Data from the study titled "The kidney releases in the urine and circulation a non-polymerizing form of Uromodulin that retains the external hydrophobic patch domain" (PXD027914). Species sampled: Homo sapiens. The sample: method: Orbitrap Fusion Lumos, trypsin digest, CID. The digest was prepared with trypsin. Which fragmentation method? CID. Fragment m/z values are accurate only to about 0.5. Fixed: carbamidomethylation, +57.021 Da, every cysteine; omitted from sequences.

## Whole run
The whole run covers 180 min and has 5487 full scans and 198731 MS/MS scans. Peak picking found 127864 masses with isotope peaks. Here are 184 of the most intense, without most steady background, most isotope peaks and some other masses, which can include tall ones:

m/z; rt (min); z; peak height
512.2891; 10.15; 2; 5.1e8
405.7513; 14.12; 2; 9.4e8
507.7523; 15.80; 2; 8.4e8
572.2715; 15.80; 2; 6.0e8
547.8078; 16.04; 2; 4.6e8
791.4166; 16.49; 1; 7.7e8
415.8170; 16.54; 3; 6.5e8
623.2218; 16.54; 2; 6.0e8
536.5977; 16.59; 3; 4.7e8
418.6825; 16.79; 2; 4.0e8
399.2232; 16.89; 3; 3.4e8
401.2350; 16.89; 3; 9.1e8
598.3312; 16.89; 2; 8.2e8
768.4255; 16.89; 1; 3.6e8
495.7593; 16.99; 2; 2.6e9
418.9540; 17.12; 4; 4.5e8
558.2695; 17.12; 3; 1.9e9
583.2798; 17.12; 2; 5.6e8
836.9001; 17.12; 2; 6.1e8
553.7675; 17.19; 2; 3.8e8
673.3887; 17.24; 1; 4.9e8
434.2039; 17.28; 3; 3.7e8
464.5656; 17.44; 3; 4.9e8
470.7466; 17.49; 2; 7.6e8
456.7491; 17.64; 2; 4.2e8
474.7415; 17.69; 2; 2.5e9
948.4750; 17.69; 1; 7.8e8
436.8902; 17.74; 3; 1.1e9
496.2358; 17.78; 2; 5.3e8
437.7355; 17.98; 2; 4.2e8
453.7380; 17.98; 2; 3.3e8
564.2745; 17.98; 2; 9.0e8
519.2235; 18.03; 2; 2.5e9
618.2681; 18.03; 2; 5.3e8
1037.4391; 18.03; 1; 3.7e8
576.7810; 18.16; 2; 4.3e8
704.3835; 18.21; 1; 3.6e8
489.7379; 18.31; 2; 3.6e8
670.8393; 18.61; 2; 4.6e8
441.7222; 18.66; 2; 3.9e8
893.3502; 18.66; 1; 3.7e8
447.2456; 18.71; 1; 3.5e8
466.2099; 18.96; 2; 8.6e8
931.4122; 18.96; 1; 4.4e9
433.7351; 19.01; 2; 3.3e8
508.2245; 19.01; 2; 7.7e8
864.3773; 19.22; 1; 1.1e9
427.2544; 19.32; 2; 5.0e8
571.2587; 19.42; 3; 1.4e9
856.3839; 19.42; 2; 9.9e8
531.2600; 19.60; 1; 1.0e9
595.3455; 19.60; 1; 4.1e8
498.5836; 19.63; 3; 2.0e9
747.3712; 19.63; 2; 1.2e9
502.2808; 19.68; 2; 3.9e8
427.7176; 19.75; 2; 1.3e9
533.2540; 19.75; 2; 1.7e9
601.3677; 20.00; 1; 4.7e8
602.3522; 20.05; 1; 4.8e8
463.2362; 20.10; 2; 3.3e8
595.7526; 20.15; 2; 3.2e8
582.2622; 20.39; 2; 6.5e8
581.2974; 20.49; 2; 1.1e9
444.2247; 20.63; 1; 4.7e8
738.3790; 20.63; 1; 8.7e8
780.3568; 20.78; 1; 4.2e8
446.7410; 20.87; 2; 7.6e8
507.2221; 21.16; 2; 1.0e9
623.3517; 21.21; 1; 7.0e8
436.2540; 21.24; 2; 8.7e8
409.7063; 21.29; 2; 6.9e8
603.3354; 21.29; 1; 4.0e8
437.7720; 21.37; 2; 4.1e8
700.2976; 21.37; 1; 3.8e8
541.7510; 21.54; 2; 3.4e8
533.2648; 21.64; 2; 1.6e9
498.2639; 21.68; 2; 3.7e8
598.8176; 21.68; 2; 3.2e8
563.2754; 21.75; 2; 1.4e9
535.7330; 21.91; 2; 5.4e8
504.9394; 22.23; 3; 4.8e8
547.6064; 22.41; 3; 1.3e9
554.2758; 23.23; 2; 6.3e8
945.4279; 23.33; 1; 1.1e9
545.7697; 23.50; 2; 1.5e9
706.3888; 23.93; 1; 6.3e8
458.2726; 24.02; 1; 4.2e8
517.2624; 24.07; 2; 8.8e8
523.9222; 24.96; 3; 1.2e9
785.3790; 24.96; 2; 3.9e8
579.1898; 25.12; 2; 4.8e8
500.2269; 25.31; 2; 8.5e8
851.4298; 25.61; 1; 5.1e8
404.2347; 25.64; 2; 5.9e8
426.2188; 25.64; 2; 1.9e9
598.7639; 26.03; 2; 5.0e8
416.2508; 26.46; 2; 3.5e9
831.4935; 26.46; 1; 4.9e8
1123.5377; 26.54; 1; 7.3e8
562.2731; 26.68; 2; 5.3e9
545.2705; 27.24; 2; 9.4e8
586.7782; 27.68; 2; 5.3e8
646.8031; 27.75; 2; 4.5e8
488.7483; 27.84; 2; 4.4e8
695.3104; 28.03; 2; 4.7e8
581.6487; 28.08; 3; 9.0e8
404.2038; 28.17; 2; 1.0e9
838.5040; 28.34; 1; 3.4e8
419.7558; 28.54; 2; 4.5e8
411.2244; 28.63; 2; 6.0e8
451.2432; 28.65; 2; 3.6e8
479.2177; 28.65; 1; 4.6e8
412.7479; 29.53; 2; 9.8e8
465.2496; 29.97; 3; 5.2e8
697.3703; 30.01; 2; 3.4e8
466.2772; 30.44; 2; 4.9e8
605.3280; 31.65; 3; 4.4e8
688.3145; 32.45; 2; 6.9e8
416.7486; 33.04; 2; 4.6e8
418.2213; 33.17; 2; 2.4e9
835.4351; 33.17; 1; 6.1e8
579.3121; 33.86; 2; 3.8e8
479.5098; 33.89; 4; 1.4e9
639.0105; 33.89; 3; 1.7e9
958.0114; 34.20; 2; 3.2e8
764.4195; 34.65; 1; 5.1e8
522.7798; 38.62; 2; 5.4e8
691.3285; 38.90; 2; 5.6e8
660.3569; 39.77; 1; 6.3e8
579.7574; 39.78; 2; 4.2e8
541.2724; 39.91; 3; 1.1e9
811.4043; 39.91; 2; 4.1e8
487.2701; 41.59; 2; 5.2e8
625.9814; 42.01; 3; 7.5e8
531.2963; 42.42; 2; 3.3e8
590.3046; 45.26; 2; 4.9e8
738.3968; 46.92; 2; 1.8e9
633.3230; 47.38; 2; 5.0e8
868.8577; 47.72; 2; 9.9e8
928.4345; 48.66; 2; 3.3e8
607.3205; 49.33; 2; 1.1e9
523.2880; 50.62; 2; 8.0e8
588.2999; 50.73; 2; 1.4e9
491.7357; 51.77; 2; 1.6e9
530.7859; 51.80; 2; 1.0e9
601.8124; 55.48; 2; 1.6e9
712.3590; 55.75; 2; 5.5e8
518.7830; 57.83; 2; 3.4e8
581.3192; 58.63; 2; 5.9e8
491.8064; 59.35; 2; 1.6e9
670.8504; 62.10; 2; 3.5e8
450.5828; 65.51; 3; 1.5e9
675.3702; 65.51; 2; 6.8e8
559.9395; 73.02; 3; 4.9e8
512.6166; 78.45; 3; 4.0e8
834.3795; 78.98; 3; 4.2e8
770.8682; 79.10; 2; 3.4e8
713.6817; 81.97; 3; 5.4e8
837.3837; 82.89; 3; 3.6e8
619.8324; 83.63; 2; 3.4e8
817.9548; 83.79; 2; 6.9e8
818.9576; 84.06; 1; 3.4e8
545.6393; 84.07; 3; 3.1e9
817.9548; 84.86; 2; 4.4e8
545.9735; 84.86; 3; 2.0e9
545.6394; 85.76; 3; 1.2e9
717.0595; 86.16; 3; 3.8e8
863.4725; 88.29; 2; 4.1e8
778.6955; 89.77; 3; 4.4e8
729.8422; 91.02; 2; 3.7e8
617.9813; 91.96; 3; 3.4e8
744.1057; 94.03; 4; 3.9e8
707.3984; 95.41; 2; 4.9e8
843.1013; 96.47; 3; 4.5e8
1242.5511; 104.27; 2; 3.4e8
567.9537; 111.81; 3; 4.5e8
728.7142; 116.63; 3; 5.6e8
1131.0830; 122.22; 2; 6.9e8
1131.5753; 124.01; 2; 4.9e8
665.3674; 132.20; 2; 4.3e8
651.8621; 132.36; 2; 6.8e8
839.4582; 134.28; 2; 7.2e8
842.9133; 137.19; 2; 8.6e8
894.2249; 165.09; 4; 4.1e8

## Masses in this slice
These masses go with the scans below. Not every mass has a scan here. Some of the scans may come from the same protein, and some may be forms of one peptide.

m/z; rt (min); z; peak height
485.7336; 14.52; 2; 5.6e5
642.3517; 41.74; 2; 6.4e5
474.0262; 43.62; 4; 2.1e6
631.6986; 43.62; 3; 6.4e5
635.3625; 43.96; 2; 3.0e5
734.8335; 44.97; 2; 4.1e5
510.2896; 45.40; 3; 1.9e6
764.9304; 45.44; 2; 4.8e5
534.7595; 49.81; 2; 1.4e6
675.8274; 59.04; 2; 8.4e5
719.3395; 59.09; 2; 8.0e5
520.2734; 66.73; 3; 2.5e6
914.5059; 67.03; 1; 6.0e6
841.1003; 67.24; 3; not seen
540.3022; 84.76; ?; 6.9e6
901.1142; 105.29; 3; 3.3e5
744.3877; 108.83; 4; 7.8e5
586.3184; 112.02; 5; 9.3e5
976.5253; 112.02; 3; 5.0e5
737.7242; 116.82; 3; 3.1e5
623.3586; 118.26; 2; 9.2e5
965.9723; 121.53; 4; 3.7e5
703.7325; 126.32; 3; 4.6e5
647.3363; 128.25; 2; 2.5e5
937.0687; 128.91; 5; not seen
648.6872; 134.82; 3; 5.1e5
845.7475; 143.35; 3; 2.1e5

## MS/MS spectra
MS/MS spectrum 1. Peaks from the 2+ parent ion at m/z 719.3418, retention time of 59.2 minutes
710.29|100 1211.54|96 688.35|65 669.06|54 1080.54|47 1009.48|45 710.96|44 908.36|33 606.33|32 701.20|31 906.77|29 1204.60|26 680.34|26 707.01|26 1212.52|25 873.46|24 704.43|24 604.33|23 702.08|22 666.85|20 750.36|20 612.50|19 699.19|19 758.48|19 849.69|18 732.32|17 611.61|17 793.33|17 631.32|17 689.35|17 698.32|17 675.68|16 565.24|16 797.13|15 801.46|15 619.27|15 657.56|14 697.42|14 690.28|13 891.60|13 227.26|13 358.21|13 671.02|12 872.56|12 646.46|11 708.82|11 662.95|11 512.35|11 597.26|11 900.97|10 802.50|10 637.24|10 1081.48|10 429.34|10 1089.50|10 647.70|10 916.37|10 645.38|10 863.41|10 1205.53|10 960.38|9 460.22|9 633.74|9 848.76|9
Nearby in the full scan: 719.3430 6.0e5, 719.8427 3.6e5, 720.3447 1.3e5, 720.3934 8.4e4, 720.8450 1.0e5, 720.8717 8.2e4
Peak identities: 565.24 is y5, 680.34 is y6, 793.33 is y7, 908.36 is y8, 1009.48 is y9, 1080.54 is y10, 1211.54 is y11, 606.33 is y11^2+, 662.95 is y12^2+, 227.26 is b2, 358.21 is b3, 429.34 is b4, 645.38 is b6, 758.48 is b7, 873.46 is b8, 960.38 is b9, 1089.50 is b10, 1204.60 is b11, 460.22 is y4-H2O, 512.35 is b5-H2O, 710.29 is precursor-H2O^2+, 1081.48 is y10 M+1, 1205.53 is b11 M+1, 1212.52 is y11 M+1
First choice: ILMATDLDSEDKS
Posterior probability: 0.99

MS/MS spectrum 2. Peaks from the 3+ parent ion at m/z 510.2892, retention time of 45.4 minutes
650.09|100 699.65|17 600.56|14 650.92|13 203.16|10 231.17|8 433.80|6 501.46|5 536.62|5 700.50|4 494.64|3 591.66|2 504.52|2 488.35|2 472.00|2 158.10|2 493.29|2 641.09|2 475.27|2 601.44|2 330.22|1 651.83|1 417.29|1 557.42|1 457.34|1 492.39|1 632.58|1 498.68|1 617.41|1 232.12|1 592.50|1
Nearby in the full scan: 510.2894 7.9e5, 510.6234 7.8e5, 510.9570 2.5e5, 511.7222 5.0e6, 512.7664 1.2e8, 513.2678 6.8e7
Peak identities: 472.00 is y8^2+, 536.62 is y9^2+, 600.56 is y10^2+, 650.09 is y11^2+, 433.80 is y11^3+, 699.65 is y12^2+, 231.17 is b2, 203.16 is a2, 504.52 is precursor-H2O^3+
First choice: MVVQESQLTPLRK
Posterior probability: 0.90

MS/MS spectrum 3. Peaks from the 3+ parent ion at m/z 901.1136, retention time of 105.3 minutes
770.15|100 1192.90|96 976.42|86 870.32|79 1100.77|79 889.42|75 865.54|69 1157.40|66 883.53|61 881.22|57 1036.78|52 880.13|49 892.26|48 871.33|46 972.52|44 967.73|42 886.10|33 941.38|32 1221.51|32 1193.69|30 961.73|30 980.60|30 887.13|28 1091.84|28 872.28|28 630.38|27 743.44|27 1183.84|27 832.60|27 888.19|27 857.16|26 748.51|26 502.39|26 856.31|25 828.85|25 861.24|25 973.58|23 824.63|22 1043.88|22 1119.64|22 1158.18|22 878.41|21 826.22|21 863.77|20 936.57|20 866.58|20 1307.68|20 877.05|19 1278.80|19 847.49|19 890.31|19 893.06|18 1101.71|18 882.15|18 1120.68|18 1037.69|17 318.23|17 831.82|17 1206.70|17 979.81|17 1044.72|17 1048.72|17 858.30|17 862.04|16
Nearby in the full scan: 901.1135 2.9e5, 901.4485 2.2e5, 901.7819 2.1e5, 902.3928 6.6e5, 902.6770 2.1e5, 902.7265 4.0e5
Peak identities: 318.23 is y3, 502.39 is y5, 630.38 is y6, 743.44 is y7, 972.52 is y9, 1119.64 is y10, 1206.70 is y11, 1307.68 is y12, 832.60 is y16^2+, 881.22 is y17^2+, 941.38 is b8, 748.51 is b14^2+, 865.54 is b16^2+, 979.81 is b18^2+, 1036.78 is b19^2+, 1100.77 is b20^2+, 1157.40 is b21^2+, 1192.90 is b22^2+, 1221.51 is b23^2+, 973.58 is y9 M+1, 1120.68 is y10 M+1
First choice: GHLECTDQPGVSITSFTQLQLAGNK
Posterior probability: 0.99

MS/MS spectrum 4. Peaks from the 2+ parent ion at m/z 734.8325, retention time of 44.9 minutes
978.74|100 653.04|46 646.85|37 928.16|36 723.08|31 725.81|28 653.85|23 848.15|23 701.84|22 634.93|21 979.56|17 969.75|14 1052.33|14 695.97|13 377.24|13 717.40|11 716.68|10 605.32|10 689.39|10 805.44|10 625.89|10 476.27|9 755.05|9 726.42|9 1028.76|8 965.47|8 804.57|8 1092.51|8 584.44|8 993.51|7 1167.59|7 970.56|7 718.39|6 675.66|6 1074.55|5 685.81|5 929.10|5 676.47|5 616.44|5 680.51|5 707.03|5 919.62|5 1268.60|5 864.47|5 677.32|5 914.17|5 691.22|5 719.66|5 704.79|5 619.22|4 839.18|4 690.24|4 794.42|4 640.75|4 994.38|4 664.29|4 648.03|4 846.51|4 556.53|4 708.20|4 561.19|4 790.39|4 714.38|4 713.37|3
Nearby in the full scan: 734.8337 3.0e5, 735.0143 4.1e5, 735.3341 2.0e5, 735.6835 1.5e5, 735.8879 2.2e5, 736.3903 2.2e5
Peak identities: 377.24 is y3, 476.27 is y4, 605.32 is y5, 805.44 is y7, 1167.59 is y10, 584.44 is y10^2+, 1268.60 is y11, 634.93 is y11^2+, 664.29 is b6, 864.47 is b8, 993.51 is b9, 1092.51 is b10, 625.89 is y11-H2O^2+, 846.51 is b8-H2O, 1074.55 is b10-H2O, 725.81 is precursor-H2O^2+, 994.38 is b9 M+1
First choice: SLTDSCSLEVSDR
Posterior probability: 0.99

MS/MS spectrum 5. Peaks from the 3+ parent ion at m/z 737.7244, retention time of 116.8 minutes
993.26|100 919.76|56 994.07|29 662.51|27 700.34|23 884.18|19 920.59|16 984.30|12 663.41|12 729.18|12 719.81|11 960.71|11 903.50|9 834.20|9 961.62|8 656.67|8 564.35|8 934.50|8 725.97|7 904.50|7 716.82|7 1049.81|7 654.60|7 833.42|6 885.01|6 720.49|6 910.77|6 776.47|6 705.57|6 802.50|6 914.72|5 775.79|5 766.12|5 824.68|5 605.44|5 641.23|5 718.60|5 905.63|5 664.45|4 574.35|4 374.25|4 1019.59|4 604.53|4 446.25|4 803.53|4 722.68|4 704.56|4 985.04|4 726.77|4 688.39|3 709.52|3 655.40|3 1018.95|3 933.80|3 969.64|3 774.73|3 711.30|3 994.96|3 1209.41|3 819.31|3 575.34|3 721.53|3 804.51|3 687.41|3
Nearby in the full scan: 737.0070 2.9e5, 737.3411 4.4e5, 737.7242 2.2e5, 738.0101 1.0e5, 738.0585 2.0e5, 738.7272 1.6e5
Peak identities: 564.35 is y4, 776.47 is y6, 719.81 is y12^2+, 833.42 is y14^2+, 884.18 is y15^2+, 919.76 is y16^2+, 993.26 is y17^2+, 700.34 is y18^3+, 374.25 is b3, 984.30 is y17-H2O^2+ or y17-NH3^2+
First choice: ILM(+15.99)ATDLDSEDKSLVYIIR
Posterior probability: 0.99

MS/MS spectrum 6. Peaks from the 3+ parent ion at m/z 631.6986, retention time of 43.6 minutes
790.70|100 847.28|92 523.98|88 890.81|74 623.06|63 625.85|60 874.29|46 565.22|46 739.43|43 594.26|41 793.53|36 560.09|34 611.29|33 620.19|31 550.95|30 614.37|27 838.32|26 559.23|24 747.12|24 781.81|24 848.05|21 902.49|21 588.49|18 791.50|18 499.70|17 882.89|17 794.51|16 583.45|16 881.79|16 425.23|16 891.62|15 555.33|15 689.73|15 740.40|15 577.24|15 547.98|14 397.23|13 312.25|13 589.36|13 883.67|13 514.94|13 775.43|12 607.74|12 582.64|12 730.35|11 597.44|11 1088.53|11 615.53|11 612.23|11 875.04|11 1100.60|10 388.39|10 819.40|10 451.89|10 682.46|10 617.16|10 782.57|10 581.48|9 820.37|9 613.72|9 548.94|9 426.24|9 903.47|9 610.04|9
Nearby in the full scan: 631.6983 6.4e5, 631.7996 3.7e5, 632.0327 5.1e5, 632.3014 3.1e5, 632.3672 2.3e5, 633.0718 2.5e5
Peak identities: 397.23 is y3, 597.44 is y5, 793.53 is y7, 582.64 is y10^2+, 747.12 is y13^2+, 790.70 is y14^2+, 847.28 is y15^2+, 565.22 is y15^3+, 890.81 is y16^2+, 594.26 is y16^3+, 730.35 is b7, 1100.60 is b10, 550.95 is b10^2+, 874.29 is b16^2+, 689.73 is y12^2+ or b13-H2O^2+, 625.85 is precursor-H2O^3+, 794.51 is y7 M+1
First choice: ISISDVDNKKPVVTIHK
Posterior probability: 0.99

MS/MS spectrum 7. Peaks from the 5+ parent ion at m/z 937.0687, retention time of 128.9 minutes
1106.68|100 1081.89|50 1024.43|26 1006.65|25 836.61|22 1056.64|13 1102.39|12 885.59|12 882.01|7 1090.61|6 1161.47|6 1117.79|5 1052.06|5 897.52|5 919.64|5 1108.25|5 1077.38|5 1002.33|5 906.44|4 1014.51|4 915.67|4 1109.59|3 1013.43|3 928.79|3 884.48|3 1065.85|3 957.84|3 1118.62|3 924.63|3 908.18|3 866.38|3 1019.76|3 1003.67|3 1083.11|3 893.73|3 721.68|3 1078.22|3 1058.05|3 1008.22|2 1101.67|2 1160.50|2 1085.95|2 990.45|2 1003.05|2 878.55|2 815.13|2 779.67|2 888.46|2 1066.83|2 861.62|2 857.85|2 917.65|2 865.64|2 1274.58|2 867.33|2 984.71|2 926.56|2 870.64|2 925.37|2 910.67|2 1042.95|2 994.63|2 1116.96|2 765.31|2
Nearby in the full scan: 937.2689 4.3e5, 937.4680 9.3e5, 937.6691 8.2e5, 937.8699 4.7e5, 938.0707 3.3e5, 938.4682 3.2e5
Peak identities: 1056.64 is b19^2+, 1006.65 is b9-NH3
First choice: FIVTEAPQHGYLLNLDKGN(+0.98)HSITQFTQADIDDM(+15.99)KICYVLR
Posterior probability: 0.15
Could also be: FIVTEAPQHGYLLN(+0.98)LDKGNHSITQFTQADIDDM(+15.99)KICYVLR (0.10); FIVTEAPQHGYLLNLDKGNHSITQ(+0.98)FTQADIDDM(+15.99)KICYVLR (0.05); FIVTEAPQ(+0.98)HGYLLNLDKGNHSITQFTQADIDDM(+15.99)KICYVLR (0.05)
The fragments leave the site open.

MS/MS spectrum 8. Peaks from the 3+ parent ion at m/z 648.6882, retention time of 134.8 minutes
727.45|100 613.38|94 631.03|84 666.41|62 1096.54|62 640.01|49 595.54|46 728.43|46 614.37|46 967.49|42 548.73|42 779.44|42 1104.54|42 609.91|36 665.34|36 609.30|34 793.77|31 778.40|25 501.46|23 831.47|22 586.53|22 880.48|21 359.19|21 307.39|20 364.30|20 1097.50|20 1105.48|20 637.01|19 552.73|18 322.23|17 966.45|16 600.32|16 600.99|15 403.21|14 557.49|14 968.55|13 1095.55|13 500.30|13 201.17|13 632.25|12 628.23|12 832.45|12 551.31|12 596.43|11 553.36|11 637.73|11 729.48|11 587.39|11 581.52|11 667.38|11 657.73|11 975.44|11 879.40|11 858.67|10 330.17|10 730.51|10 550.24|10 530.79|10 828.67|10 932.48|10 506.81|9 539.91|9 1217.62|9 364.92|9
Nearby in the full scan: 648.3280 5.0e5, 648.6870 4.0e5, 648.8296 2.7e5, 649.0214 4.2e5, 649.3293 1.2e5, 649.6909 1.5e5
Peak identities: 403.21 is y3, 613.38 is y5, 307.39 is y5^2+, 727.45 is y6, 364.30 is y6^2+, 506.81 is y9^2+, 557.49 is y10^2+, 858.67 is y15^2+, 831.47 is b7, 932.48 is b8, 1104.54 is b10, 552.73 is b10^2+, 1217.62 is b11, 609.30 is b11^2+, 666.41 is b12^2+, 201.17 is a2, 600.32 is b5-NH3 or b11-H2O^2+, 614.37 is y5 M+1, 728.43 is y6 M+1, 832.45 is b7 M+1, 1105.48 is b10 M+1
First choice: DLIKFDVTDGINPLIDR
Posterior probability: 0.90

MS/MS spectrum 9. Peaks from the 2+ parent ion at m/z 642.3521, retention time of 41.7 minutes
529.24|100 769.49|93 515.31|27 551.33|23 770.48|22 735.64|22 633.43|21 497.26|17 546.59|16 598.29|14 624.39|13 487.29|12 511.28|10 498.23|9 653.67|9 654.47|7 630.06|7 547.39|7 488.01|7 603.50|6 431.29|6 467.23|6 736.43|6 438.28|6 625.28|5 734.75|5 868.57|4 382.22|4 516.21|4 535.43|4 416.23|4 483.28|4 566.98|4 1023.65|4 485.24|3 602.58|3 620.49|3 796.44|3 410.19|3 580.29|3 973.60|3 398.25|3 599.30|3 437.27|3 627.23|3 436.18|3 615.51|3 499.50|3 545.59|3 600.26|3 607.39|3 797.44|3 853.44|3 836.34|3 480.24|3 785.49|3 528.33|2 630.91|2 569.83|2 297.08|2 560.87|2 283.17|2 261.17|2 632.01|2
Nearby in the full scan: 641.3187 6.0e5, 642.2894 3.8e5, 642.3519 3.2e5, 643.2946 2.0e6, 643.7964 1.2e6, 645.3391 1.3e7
Peak identities: 261.17 is y2, 431.29 is y4, 769.49 is y7, 868.57 is y8, 416.23 is b4, 515.31 is b5, 853.44 is b8, 1023.65 is b10, 398.25 is b4-H2O, 497.26 is b5-H2O, 836.34 is b8-NH3, 487.29 is a5, 633.43 is precursor-H2O^2+, 516.21 is b5 M+1, 770.48 is y7 M+1
First choice: VDNSVPQIAVNK
Posterior probability: 0.80

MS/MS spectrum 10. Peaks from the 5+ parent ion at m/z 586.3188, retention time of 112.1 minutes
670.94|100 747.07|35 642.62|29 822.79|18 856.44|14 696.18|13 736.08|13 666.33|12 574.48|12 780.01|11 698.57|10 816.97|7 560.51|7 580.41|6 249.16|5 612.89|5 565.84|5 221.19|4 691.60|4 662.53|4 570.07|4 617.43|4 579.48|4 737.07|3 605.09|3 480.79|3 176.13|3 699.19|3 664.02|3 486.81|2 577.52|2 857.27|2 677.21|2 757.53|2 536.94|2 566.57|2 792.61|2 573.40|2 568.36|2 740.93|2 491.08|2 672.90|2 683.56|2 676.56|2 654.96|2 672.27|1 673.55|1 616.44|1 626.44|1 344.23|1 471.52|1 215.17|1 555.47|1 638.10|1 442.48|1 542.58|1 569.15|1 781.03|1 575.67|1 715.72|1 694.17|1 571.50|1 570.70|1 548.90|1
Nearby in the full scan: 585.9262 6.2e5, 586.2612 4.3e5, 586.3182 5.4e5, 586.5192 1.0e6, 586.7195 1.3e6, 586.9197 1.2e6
Peak identities: 736.08 is y12^2+, 747.07 is y19^3+, 780.01 is y20^3+, 822.79 is y21^3+, 856.44 is y22^3+, 249.16 is b2, 670.94 is y17-H2O^3+, 221.19 is a2
First choice: FTITQVPIHGHLLFN(+0.98)NTRPVM(+15.99)VFTK
Posterior probability: 0.40
Could also be: FTITQVPIHGHLLFNN(+0.98)TRPVM(+15.99)VFTK (0.35)
The fragments leave the site open.

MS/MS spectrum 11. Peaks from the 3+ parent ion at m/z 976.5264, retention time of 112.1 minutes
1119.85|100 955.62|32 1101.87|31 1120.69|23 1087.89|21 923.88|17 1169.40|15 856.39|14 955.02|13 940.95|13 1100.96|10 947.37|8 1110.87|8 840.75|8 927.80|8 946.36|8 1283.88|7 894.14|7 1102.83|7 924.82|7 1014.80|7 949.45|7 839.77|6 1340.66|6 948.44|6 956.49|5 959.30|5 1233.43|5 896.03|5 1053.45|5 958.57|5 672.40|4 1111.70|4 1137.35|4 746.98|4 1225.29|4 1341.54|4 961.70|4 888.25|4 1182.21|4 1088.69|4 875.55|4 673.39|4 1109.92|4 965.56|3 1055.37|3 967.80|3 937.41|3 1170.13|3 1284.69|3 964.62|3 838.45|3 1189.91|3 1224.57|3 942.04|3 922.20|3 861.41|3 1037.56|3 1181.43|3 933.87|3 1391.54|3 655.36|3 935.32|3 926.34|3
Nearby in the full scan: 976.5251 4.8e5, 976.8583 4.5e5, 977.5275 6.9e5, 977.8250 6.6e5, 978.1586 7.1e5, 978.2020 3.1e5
Peak identities: 946.36 is y16^2+, 1119.85 is y19^2+, 1169.40 is y20^2+, 1283.88 is y22^2+, 856.39 is y22^3+, 1037.56 is b9, 1110.87 is y19-H2O^2+, 672.40 is b6-H2O, 927.80 is y24^3+ or b24^3+
First choice: FTITQVPIHGHLLFNN(+0.98)TRPVM(+15.99)VFTK
Posterior probability: 0.15
Could also be: FTITQVPIHGHLLFN(+0.98)NTRPVM(+15.99)VFTK (0.15)
The fragments leave the site open.

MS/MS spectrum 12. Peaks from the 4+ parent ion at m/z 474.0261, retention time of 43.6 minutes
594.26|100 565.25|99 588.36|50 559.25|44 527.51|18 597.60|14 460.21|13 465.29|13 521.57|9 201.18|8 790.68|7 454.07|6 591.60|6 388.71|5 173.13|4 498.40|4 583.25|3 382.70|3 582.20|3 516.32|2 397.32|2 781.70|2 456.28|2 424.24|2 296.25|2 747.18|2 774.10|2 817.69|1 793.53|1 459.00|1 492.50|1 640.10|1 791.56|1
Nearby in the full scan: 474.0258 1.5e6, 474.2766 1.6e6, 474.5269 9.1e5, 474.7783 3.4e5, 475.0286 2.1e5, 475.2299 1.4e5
The same neutral mass as scan 6, in a different charge state and at about the same time. The peaks in common include that scan's y3, y5, y7, y14^2+, y15^3+ and y16^3+.
Peak identities: 397.32 is y3, 597.60 is y5, 793.53 is y7, 790.68 is y14^2+, 527.51 is y14^3+, 565.25 is y15^3+, 594.26 is y16^3+, 201.18 is b2, 516.32 is b5, 781.70 is y14-H2O^2+, 521.57 is y14-H2O^3+, 173.13 is a2, 460.21 is y12^3+ or b13-H2O^3+
First choice: ISISDVDNKKPVVTIHK
Posterior probability: 0.99

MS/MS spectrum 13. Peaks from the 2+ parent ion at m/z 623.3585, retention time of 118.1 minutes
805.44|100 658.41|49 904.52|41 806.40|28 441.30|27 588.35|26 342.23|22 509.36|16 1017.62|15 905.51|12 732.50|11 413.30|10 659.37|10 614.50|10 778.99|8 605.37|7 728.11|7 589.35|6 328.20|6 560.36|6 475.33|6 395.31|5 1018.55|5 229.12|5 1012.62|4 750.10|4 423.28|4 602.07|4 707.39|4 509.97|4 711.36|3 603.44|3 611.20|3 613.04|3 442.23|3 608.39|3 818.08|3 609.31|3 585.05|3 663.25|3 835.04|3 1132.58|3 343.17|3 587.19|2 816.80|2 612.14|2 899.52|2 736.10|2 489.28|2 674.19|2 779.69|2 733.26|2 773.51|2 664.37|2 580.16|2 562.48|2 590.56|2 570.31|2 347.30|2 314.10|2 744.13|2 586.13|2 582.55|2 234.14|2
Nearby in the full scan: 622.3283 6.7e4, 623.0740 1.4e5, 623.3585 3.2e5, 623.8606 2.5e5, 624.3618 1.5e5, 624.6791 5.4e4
Peak identities: 234.14 is y2, 347.30 is y3, 658.41 is y6, 805.44 is y7, 904.52 is y8, 1017.62 is y9, 509.36 is y9^2+, 1132.58 is y10, 229.12 is b2, 342.23 is b3, 441.30 is b4, 588.35 is b5, 899.52 is b8, 1012.62 is b9, 423.28 is b4-H2O, 570.31 is b5-H2O, 413.30 is a4, 560.36 is a5, 614.50 is precursor-H2O^2+, 442.23 is b4 M+1, 589.35 is b5 M+1, 659.37 is y6 M+1, 806.40 is y7 M+1, 905.51 is y8 M+1, 1018.55 is y9 M+1
First choice: IDIVFPDVISK
Posterior probability: 0.99

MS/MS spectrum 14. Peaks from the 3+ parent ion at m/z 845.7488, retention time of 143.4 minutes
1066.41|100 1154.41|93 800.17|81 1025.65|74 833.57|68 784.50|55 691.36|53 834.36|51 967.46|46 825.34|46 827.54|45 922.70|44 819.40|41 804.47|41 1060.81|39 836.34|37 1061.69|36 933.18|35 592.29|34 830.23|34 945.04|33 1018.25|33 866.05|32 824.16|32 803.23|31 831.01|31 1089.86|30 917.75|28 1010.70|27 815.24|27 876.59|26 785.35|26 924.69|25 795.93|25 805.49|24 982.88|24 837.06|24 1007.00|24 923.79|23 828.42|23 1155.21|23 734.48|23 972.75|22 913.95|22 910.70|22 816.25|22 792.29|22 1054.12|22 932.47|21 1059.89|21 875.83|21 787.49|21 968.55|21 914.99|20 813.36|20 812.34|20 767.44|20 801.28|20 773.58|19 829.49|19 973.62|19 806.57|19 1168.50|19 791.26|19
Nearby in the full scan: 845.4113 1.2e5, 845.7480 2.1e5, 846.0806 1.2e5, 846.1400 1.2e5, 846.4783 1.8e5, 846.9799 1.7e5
Peak identities: 592.29 is y5, 691.36 is y6, 804.47 is y7, 967.46 is y8, 932.47 is y15^2+, 1025.65 is y16^2+, 1154.41 is y18^2+, 866.05 is b13^2+, 922.70 is b14^2+, 767.44 is b6-NH3, 784.50 is b12^2+ or b6, 805.49 is y7 M+1, 968.55 is y8 M+1
First choice: LNWAWISFEKEYYLVNEDSK via the M+1 peak
Posterior probability: 0.99

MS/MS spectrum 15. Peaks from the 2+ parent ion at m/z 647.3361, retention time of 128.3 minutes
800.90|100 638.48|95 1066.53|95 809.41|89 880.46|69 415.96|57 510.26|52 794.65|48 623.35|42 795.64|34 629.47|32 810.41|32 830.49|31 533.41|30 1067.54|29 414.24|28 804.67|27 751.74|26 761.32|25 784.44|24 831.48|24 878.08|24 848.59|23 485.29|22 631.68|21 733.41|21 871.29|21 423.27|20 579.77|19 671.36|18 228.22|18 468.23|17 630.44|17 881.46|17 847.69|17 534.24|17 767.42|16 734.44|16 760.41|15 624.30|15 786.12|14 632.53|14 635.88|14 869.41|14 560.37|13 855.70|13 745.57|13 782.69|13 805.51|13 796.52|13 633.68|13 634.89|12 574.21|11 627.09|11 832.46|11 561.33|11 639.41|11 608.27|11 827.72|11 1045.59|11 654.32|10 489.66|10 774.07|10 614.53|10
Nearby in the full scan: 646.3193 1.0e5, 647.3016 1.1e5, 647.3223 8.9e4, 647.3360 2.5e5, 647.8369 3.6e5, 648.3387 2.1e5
Peak identities: 423.27 is y3, 510.26 is y4, 623.35 is y5, 809.41 is y6, 880.46 is y7, 1066.53 is y8, 228.22 is b2, 414.24 is b3, 485.29 is b4, 671.36 is b5, 784.44 is b6, 468.23 is b4-NH3, 654.32 is b5-NH3, 767.42 is b6-NH3, 638.48 is precursor-H2O^2+, 624.30 is y5 M+1, 810.41 is y6 M+1, 881.46 is y7 M+1, 1067.54 is y8 M+1
First choice: LNWAWISFEK
Posterior probability: 0.99

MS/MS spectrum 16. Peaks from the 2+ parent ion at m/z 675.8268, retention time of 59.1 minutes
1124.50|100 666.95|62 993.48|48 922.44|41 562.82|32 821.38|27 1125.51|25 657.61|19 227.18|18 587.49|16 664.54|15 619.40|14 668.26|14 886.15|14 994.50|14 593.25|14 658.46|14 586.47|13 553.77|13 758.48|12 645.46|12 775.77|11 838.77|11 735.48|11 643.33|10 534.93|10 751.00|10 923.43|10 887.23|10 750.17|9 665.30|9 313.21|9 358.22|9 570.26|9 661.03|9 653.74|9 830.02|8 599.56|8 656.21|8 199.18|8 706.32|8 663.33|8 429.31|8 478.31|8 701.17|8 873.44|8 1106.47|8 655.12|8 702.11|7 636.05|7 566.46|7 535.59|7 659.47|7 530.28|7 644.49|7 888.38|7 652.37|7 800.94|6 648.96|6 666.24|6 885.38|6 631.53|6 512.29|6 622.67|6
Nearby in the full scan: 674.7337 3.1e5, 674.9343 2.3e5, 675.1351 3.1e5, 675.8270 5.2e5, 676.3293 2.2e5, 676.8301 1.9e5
Against scan 1, the neutral mass is about 87.03 Da lighter. The peaks in common include that scan's b2, b3, b4, b6, b7 and b8. Moved by the same mass: that scan's y5 to 478.31 (y4 here), y6 to 593.25 (y5 here), y7 to 706.32 (y6 here), y8 to 821.38 (y7 here), y9 to 922.44 (y8 here).
Peak identities: 478.31 is y4, 593.25 is y5, 706.32 is y6, 821.38 is y7, 922.44 is y8, 993.48 is y9, 1124.50 is y10, 562.82 is y10^2+, 619.40 is y11^2+, 227.18 is b2, 358.22 is b3, 429.31 is b4, 530.28 is b5, 645.46 is b6, 758.48 is b7, 873.44 is b8, 1106.47 is y10-H2O, 512.29 is b5-H2O, 199.18 is a2, 666.95 is precursor-H2O^2+, 923.43 is y8 M+1, 994.50 is y9 M+1, 1125.51 is y10 M+1
First choice: ILMATDLDSEDK
Posterior probability: 0.99

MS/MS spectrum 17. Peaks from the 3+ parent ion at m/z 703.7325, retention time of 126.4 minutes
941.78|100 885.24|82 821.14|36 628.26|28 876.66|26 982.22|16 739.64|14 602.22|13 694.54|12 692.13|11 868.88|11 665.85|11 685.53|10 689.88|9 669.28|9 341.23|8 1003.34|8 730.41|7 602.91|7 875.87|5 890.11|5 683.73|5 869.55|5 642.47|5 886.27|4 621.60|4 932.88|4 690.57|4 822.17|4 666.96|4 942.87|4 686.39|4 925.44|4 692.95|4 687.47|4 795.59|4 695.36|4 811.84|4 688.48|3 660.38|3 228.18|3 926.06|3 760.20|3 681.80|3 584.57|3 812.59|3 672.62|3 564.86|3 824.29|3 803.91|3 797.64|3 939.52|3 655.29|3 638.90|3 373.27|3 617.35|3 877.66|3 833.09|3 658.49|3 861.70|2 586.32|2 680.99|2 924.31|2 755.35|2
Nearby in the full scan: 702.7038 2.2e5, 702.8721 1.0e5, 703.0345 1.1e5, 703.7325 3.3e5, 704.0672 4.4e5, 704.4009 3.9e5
Peak identities: 373.27 is y3, 564.86 is y10^2+, 689.88 is y12^2+, 739.64 is y13^2+, 821.14 is y14^2+, 885.24 is y15^2+, 941.78 is y16^2+, 628.26 is y16^3+, 665.85 is y17^3+, 228.18 is b2, 341.23 is b3, 868.88 is b15^2+, 982.22 is b17^2+
First choice: NLIQYVHLGQEGIRDLIK
Posterior probability: 0.99

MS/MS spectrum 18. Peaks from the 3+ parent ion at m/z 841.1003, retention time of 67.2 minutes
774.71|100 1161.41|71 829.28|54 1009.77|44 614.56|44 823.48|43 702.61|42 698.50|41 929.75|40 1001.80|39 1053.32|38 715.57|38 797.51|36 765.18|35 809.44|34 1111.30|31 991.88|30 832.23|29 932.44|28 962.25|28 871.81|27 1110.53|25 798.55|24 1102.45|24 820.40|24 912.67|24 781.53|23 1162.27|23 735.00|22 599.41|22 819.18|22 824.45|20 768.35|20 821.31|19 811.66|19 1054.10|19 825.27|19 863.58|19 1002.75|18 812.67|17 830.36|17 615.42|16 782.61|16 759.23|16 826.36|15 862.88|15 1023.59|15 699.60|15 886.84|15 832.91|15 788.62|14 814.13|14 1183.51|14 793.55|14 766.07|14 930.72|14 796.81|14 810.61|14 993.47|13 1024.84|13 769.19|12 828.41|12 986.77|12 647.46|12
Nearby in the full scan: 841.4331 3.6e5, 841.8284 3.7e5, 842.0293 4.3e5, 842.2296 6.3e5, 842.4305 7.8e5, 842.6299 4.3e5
Relative to scan 4, the neutral mass is about 1052.63 Da heavier. The peaks in common include scan 4's b9. Shifted by that mass, divided by the ion's charge: that scan's y10^2+ to 1110.53 (y19^2+ here), y11^2+ to 1161.41 (y20^2+ here).
Peak identities: 599.41 is y5, 698.50 is y6, 797.51 is y7, 614.56 is y10^2+, 715.57 is y12^2+, 765.18 is y13^2+, 829.28 is y14^2+, 929.75 is y16^2+, 1009.77 is y17^2+, 1053.32 is y18^2+, 702.61 is y18^3+, 1110.53 is y19^2+, 1161.41 is y20^2+, 774.71 is y20^3+, 993.47 is b9, 862.88 is b15^2+, 912.67 is b16^2+, 962.25 is b17^2+, 699.60 is y6 M+1
First choice: SLTDSCSLEVSDRHHVVPITLR
Posterior probability: 0.99

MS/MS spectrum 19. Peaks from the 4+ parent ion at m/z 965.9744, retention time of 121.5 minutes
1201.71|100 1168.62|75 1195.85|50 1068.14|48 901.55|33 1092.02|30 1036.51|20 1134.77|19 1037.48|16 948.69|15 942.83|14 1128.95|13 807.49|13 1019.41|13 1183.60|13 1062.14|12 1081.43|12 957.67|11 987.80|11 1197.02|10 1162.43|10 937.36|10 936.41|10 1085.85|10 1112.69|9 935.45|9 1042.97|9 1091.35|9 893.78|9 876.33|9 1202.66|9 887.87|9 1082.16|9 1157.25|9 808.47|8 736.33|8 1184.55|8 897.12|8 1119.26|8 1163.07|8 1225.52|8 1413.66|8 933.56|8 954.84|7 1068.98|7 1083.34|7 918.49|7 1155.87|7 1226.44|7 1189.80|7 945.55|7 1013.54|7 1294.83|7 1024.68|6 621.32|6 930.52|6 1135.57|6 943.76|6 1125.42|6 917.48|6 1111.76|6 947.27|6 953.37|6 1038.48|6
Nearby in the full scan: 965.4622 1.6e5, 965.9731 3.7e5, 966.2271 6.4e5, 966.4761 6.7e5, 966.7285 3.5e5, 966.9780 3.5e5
Peak identities: 621.32 is y5, 736.33 is y6, 807.49 is y7, 935.45 is y8, 1036.51 is y9, 1183.60 is y10, 1091.35 is y29^3+, 1024.68 is b9, 1081.43 is b10, 1125.42 is b20^2+, 1168.62 is b21^2+, 1225.52 is b22^2+, 893.78 is b24^3+, 942.83 is b25^3+, 1157.25 is b31^3+, 917.48 is y8-H2O, 918.49 is y8-NH3, 808.47 is y7 M+1, 1037.48 is y9 M+1, 1184.55 is y10 M+1
First choice: FIVTEAPQ(+0.98)HGYLLNLDKGNHSITQFTQADIDDMK
Posterior probability: 0.40
Could also be: FIVTEAPQHGYLLN(+0.98)LDKGNHSITQFTQADIDDMK (0.15); FIVTEAPQHGYLLNLDKGN(+0.98)HSITQFTQADIDDMK (0.10); FIVTEAPQHGYLLNLDKGNHSITQ(+0.98)FTQADIDDMK (0.05)
The fragments leave the site open.

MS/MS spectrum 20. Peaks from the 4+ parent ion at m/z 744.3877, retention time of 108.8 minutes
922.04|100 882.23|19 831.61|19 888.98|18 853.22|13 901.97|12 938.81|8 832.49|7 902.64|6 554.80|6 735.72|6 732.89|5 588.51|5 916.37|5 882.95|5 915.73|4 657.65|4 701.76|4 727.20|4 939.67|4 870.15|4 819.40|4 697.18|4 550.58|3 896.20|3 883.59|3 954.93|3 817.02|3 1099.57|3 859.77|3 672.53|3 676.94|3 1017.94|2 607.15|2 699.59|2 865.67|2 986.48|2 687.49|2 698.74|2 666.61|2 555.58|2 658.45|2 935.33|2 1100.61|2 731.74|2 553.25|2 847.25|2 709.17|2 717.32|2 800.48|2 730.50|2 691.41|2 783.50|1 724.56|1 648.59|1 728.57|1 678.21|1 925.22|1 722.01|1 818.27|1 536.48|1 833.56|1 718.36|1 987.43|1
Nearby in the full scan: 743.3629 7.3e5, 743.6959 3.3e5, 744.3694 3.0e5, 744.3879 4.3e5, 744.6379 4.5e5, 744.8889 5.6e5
Peak identities: 831.61 is y14^2+, 882.23 is y15^2+, 986.48 is b9, 1099.57 is b10, 987.43 is b9 M+1, 1100.61 is b10 M+1
First choice: LVVSESENKLITPFELTVEDRDTPDK
Posterior probability: 0.90

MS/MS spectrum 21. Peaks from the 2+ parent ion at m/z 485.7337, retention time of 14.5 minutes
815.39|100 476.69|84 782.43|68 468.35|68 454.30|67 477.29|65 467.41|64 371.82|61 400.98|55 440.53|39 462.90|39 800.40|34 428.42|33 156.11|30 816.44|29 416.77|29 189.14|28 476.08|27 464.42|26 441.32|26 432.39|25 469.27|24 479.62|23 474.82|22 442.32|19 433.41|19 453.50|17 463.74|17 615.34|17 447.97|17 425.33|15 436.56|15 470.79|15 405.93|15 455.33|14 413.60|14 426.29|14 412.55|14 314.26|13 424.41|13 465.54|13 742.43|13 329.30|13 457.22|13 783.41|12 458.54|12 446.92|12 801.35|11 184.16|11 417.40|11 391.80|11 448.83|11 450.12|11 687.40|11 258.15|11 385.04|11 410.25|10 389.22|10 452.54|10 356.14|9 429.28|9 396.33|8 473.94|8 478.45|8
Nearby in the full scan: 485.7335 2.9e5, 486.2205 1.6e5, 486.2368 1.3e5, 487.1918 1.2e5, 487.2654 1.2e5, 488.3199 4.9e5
Peak identities: 156.11 is y1, 356.14 is y3, 314.26 is y5^2+, 742.43 is y6, 371.82 is y6^2+, 615.34 is b5, 815.39 is b7, 476.69 is precursor-H2O^2+, 816.44 is b7 M+1
First choice: VEDRDSLH
Posterior probability: 0.98

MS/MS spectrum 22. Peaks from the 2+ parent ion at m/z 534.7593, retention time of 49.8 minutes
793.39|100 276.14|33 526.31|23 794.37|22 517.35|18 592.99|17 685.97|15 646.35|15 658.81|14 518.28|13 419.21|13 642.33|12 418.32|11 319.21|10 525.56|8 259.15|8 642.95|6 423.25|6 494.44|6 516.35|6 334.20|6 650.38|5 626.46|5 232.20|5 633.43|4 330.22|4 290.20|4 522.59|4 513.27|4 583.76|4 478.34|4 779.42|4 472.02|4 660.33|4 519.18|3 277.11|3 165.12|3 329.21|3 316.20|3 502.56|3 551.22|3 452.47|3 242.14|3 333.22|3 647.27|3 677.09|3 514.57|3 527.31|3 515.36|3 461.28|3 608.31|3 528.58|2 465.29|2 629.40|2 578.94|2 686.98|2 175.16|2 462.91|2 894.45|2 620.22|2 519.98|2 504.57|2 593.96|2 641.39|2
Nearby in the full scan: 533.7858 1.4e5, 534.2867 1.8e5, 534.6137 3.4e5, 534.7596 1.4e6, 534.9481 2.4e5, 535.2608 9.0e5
Peak identities: 175.16 is y1, 290.20 is y2, 419.21 is y3, 518.28 is y4, 646.35 is y5, 793.39 is y6, 461.28 is y7^2+, 276.14 is b2, 423.25 is b3, 551.22 is b4, 650.38 is b5, 779.42 is b6, 894.45 is b7, 629.40 is y5-NH3, 259.15 is b2-NH3, 525.56 is precursor-H2O^2+, 519.18 is y4 M+1, 647.27 is y5 M+1, 794.37 is y6 M+1
First choice: FQFQVEDR
Posterior probability: 0.99

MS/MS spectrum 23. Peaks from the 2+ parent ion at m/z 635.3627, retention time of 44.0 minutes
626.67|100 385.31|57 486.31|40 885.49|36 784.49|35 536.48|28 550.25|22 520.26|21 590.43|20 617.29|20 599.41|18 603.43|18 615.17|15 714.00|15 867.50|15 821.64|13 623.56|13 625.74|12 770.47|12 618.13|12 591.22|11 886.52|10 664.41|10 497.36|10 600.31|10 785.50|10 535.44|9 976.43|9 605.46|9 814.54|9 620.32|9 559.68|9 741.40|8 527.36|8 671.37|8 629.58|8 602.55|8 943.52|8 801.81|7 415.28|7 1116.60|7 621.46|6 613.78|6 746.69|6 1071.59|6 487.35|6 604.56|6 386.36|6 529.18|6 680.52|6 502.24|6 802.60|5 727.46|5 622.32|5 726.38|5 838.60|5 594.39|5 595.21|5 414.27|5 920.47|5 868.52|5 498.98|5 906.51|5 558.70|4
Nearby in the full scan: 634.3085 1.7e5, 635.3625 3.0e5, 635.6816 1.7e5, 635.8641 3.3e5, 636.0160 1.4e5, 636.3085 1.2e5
Peak identities: 385.31 is y3, 486.31 is y4, 599.41 is y5, 727.46 is y6, 814.54 is y7, 943.52 is y8, 1071.59 is y9, 536.48 is y9^2+, 671.37 is b6, 784.49 is b7, 885.49 is b8, 867.50 is b8-H2O, 626.67 is precursor-H2O^2+, 386.36 is y3 M+1, 487.35 is y4 M+1, 600.31 is y5 M+1, 785.50 is b7 M+1, 886.52 is b8 M+1
First choice: VVQESQLTPLR
Posterior probability: 0.99

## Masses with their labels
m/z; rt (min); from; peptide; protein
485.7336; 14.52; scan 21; VEDRDSLH; FREM2
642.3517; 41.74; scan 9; VDNSVPQIAVNK (uncertain); FREM2, if the peptide is right
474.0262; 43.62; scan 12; ISISDVDNKKPVVTIHK; FREM2
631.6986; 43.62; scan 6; ISISDVDNKKPVVTIHK; FREM2
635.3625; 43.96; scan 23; VVQESQLTPLR; FREM2
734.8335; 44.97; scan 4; SLTDSCSLEVSDR; FREM2
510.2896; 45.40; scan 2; MVVQESQLTPLRK; FREM2
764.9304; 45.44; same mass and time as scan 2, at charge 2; MVVQESQLTPLRK; FREM2
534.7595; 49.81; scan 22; FQFQVEDR; FREM2
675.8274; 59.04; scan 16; ILMATDLDSEDK; FREM2
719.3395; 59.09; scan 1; ILMATDLDSEDKS; FREM2
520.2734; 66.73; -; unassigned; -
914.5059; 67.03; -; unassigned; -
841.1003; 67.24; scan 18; SLTDSCSLEVSDRHHVVPITLR; FREM2
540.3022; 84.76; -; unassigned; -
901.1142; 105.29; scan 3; GHLECTDQPGVSITSFTQLQLAGNK; FREM2
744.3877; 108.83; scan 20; LVVSESENKLITPFELTVEDRDTPDK; FREM2
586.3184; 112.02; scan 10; FTITQVPIHGHLLFN(+0.98)NTRPVM(+15.99)VFTK (only a guess); FREM2, if the peptide is right
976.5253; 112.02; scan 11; FTITQVPIHGHLLFNN(+0.98)TRPVM(+15.99)VFTK (only a guess); FREM2, if the peptide is right
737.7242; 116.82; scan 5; ILM(+15.99)ATDLDSEDKSLVYIIR; FREM2
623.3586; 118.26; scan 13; IDIVFPDVISK; FREM2
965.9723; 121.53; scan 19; FIVTEAPQ(+0.98)HGYLLNLDKGNHSITQFTQADIDDMK (only a guess); FREM2, if the peptide is right
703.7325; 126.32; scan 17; NLIQYVHLGQEGIRDLIK; FREM2
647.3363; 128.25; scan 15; LNWAWISFEK; FREM2
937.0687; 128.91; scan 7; FIVTEAPQHGYLLNLDKGN(+0.98)HSITQFTQADIDDM(+15.99)KICYVLR (only a guess); FREM2, if the peptide is right
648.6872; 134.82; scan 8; DLIKFDVTDGINPLIDR; FREM2
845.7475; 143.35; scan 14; LNWAWISFEKEYYLVNEDSK via the M+1 peak; FREM2

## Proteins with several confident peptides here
- Scans 1, 2, 3, 4, 5, 6, 8, 12, 13, 14, 15, 16, 17, 18, 20, 21, 22 and 23: 17 peptides of FRAS1-related extracellular matrix protein 2 (FREM2, Q5SZK8). These scans cover residues 711-723, 802-809, 909-930, 1326-1344, 1378-1408, 1417-1427, 1467-1491, 1524-1566, 1686-1693 and 1766-1785 of its 3169 residues. Scans 7, 9, 10, 11 and 19 may belong here too.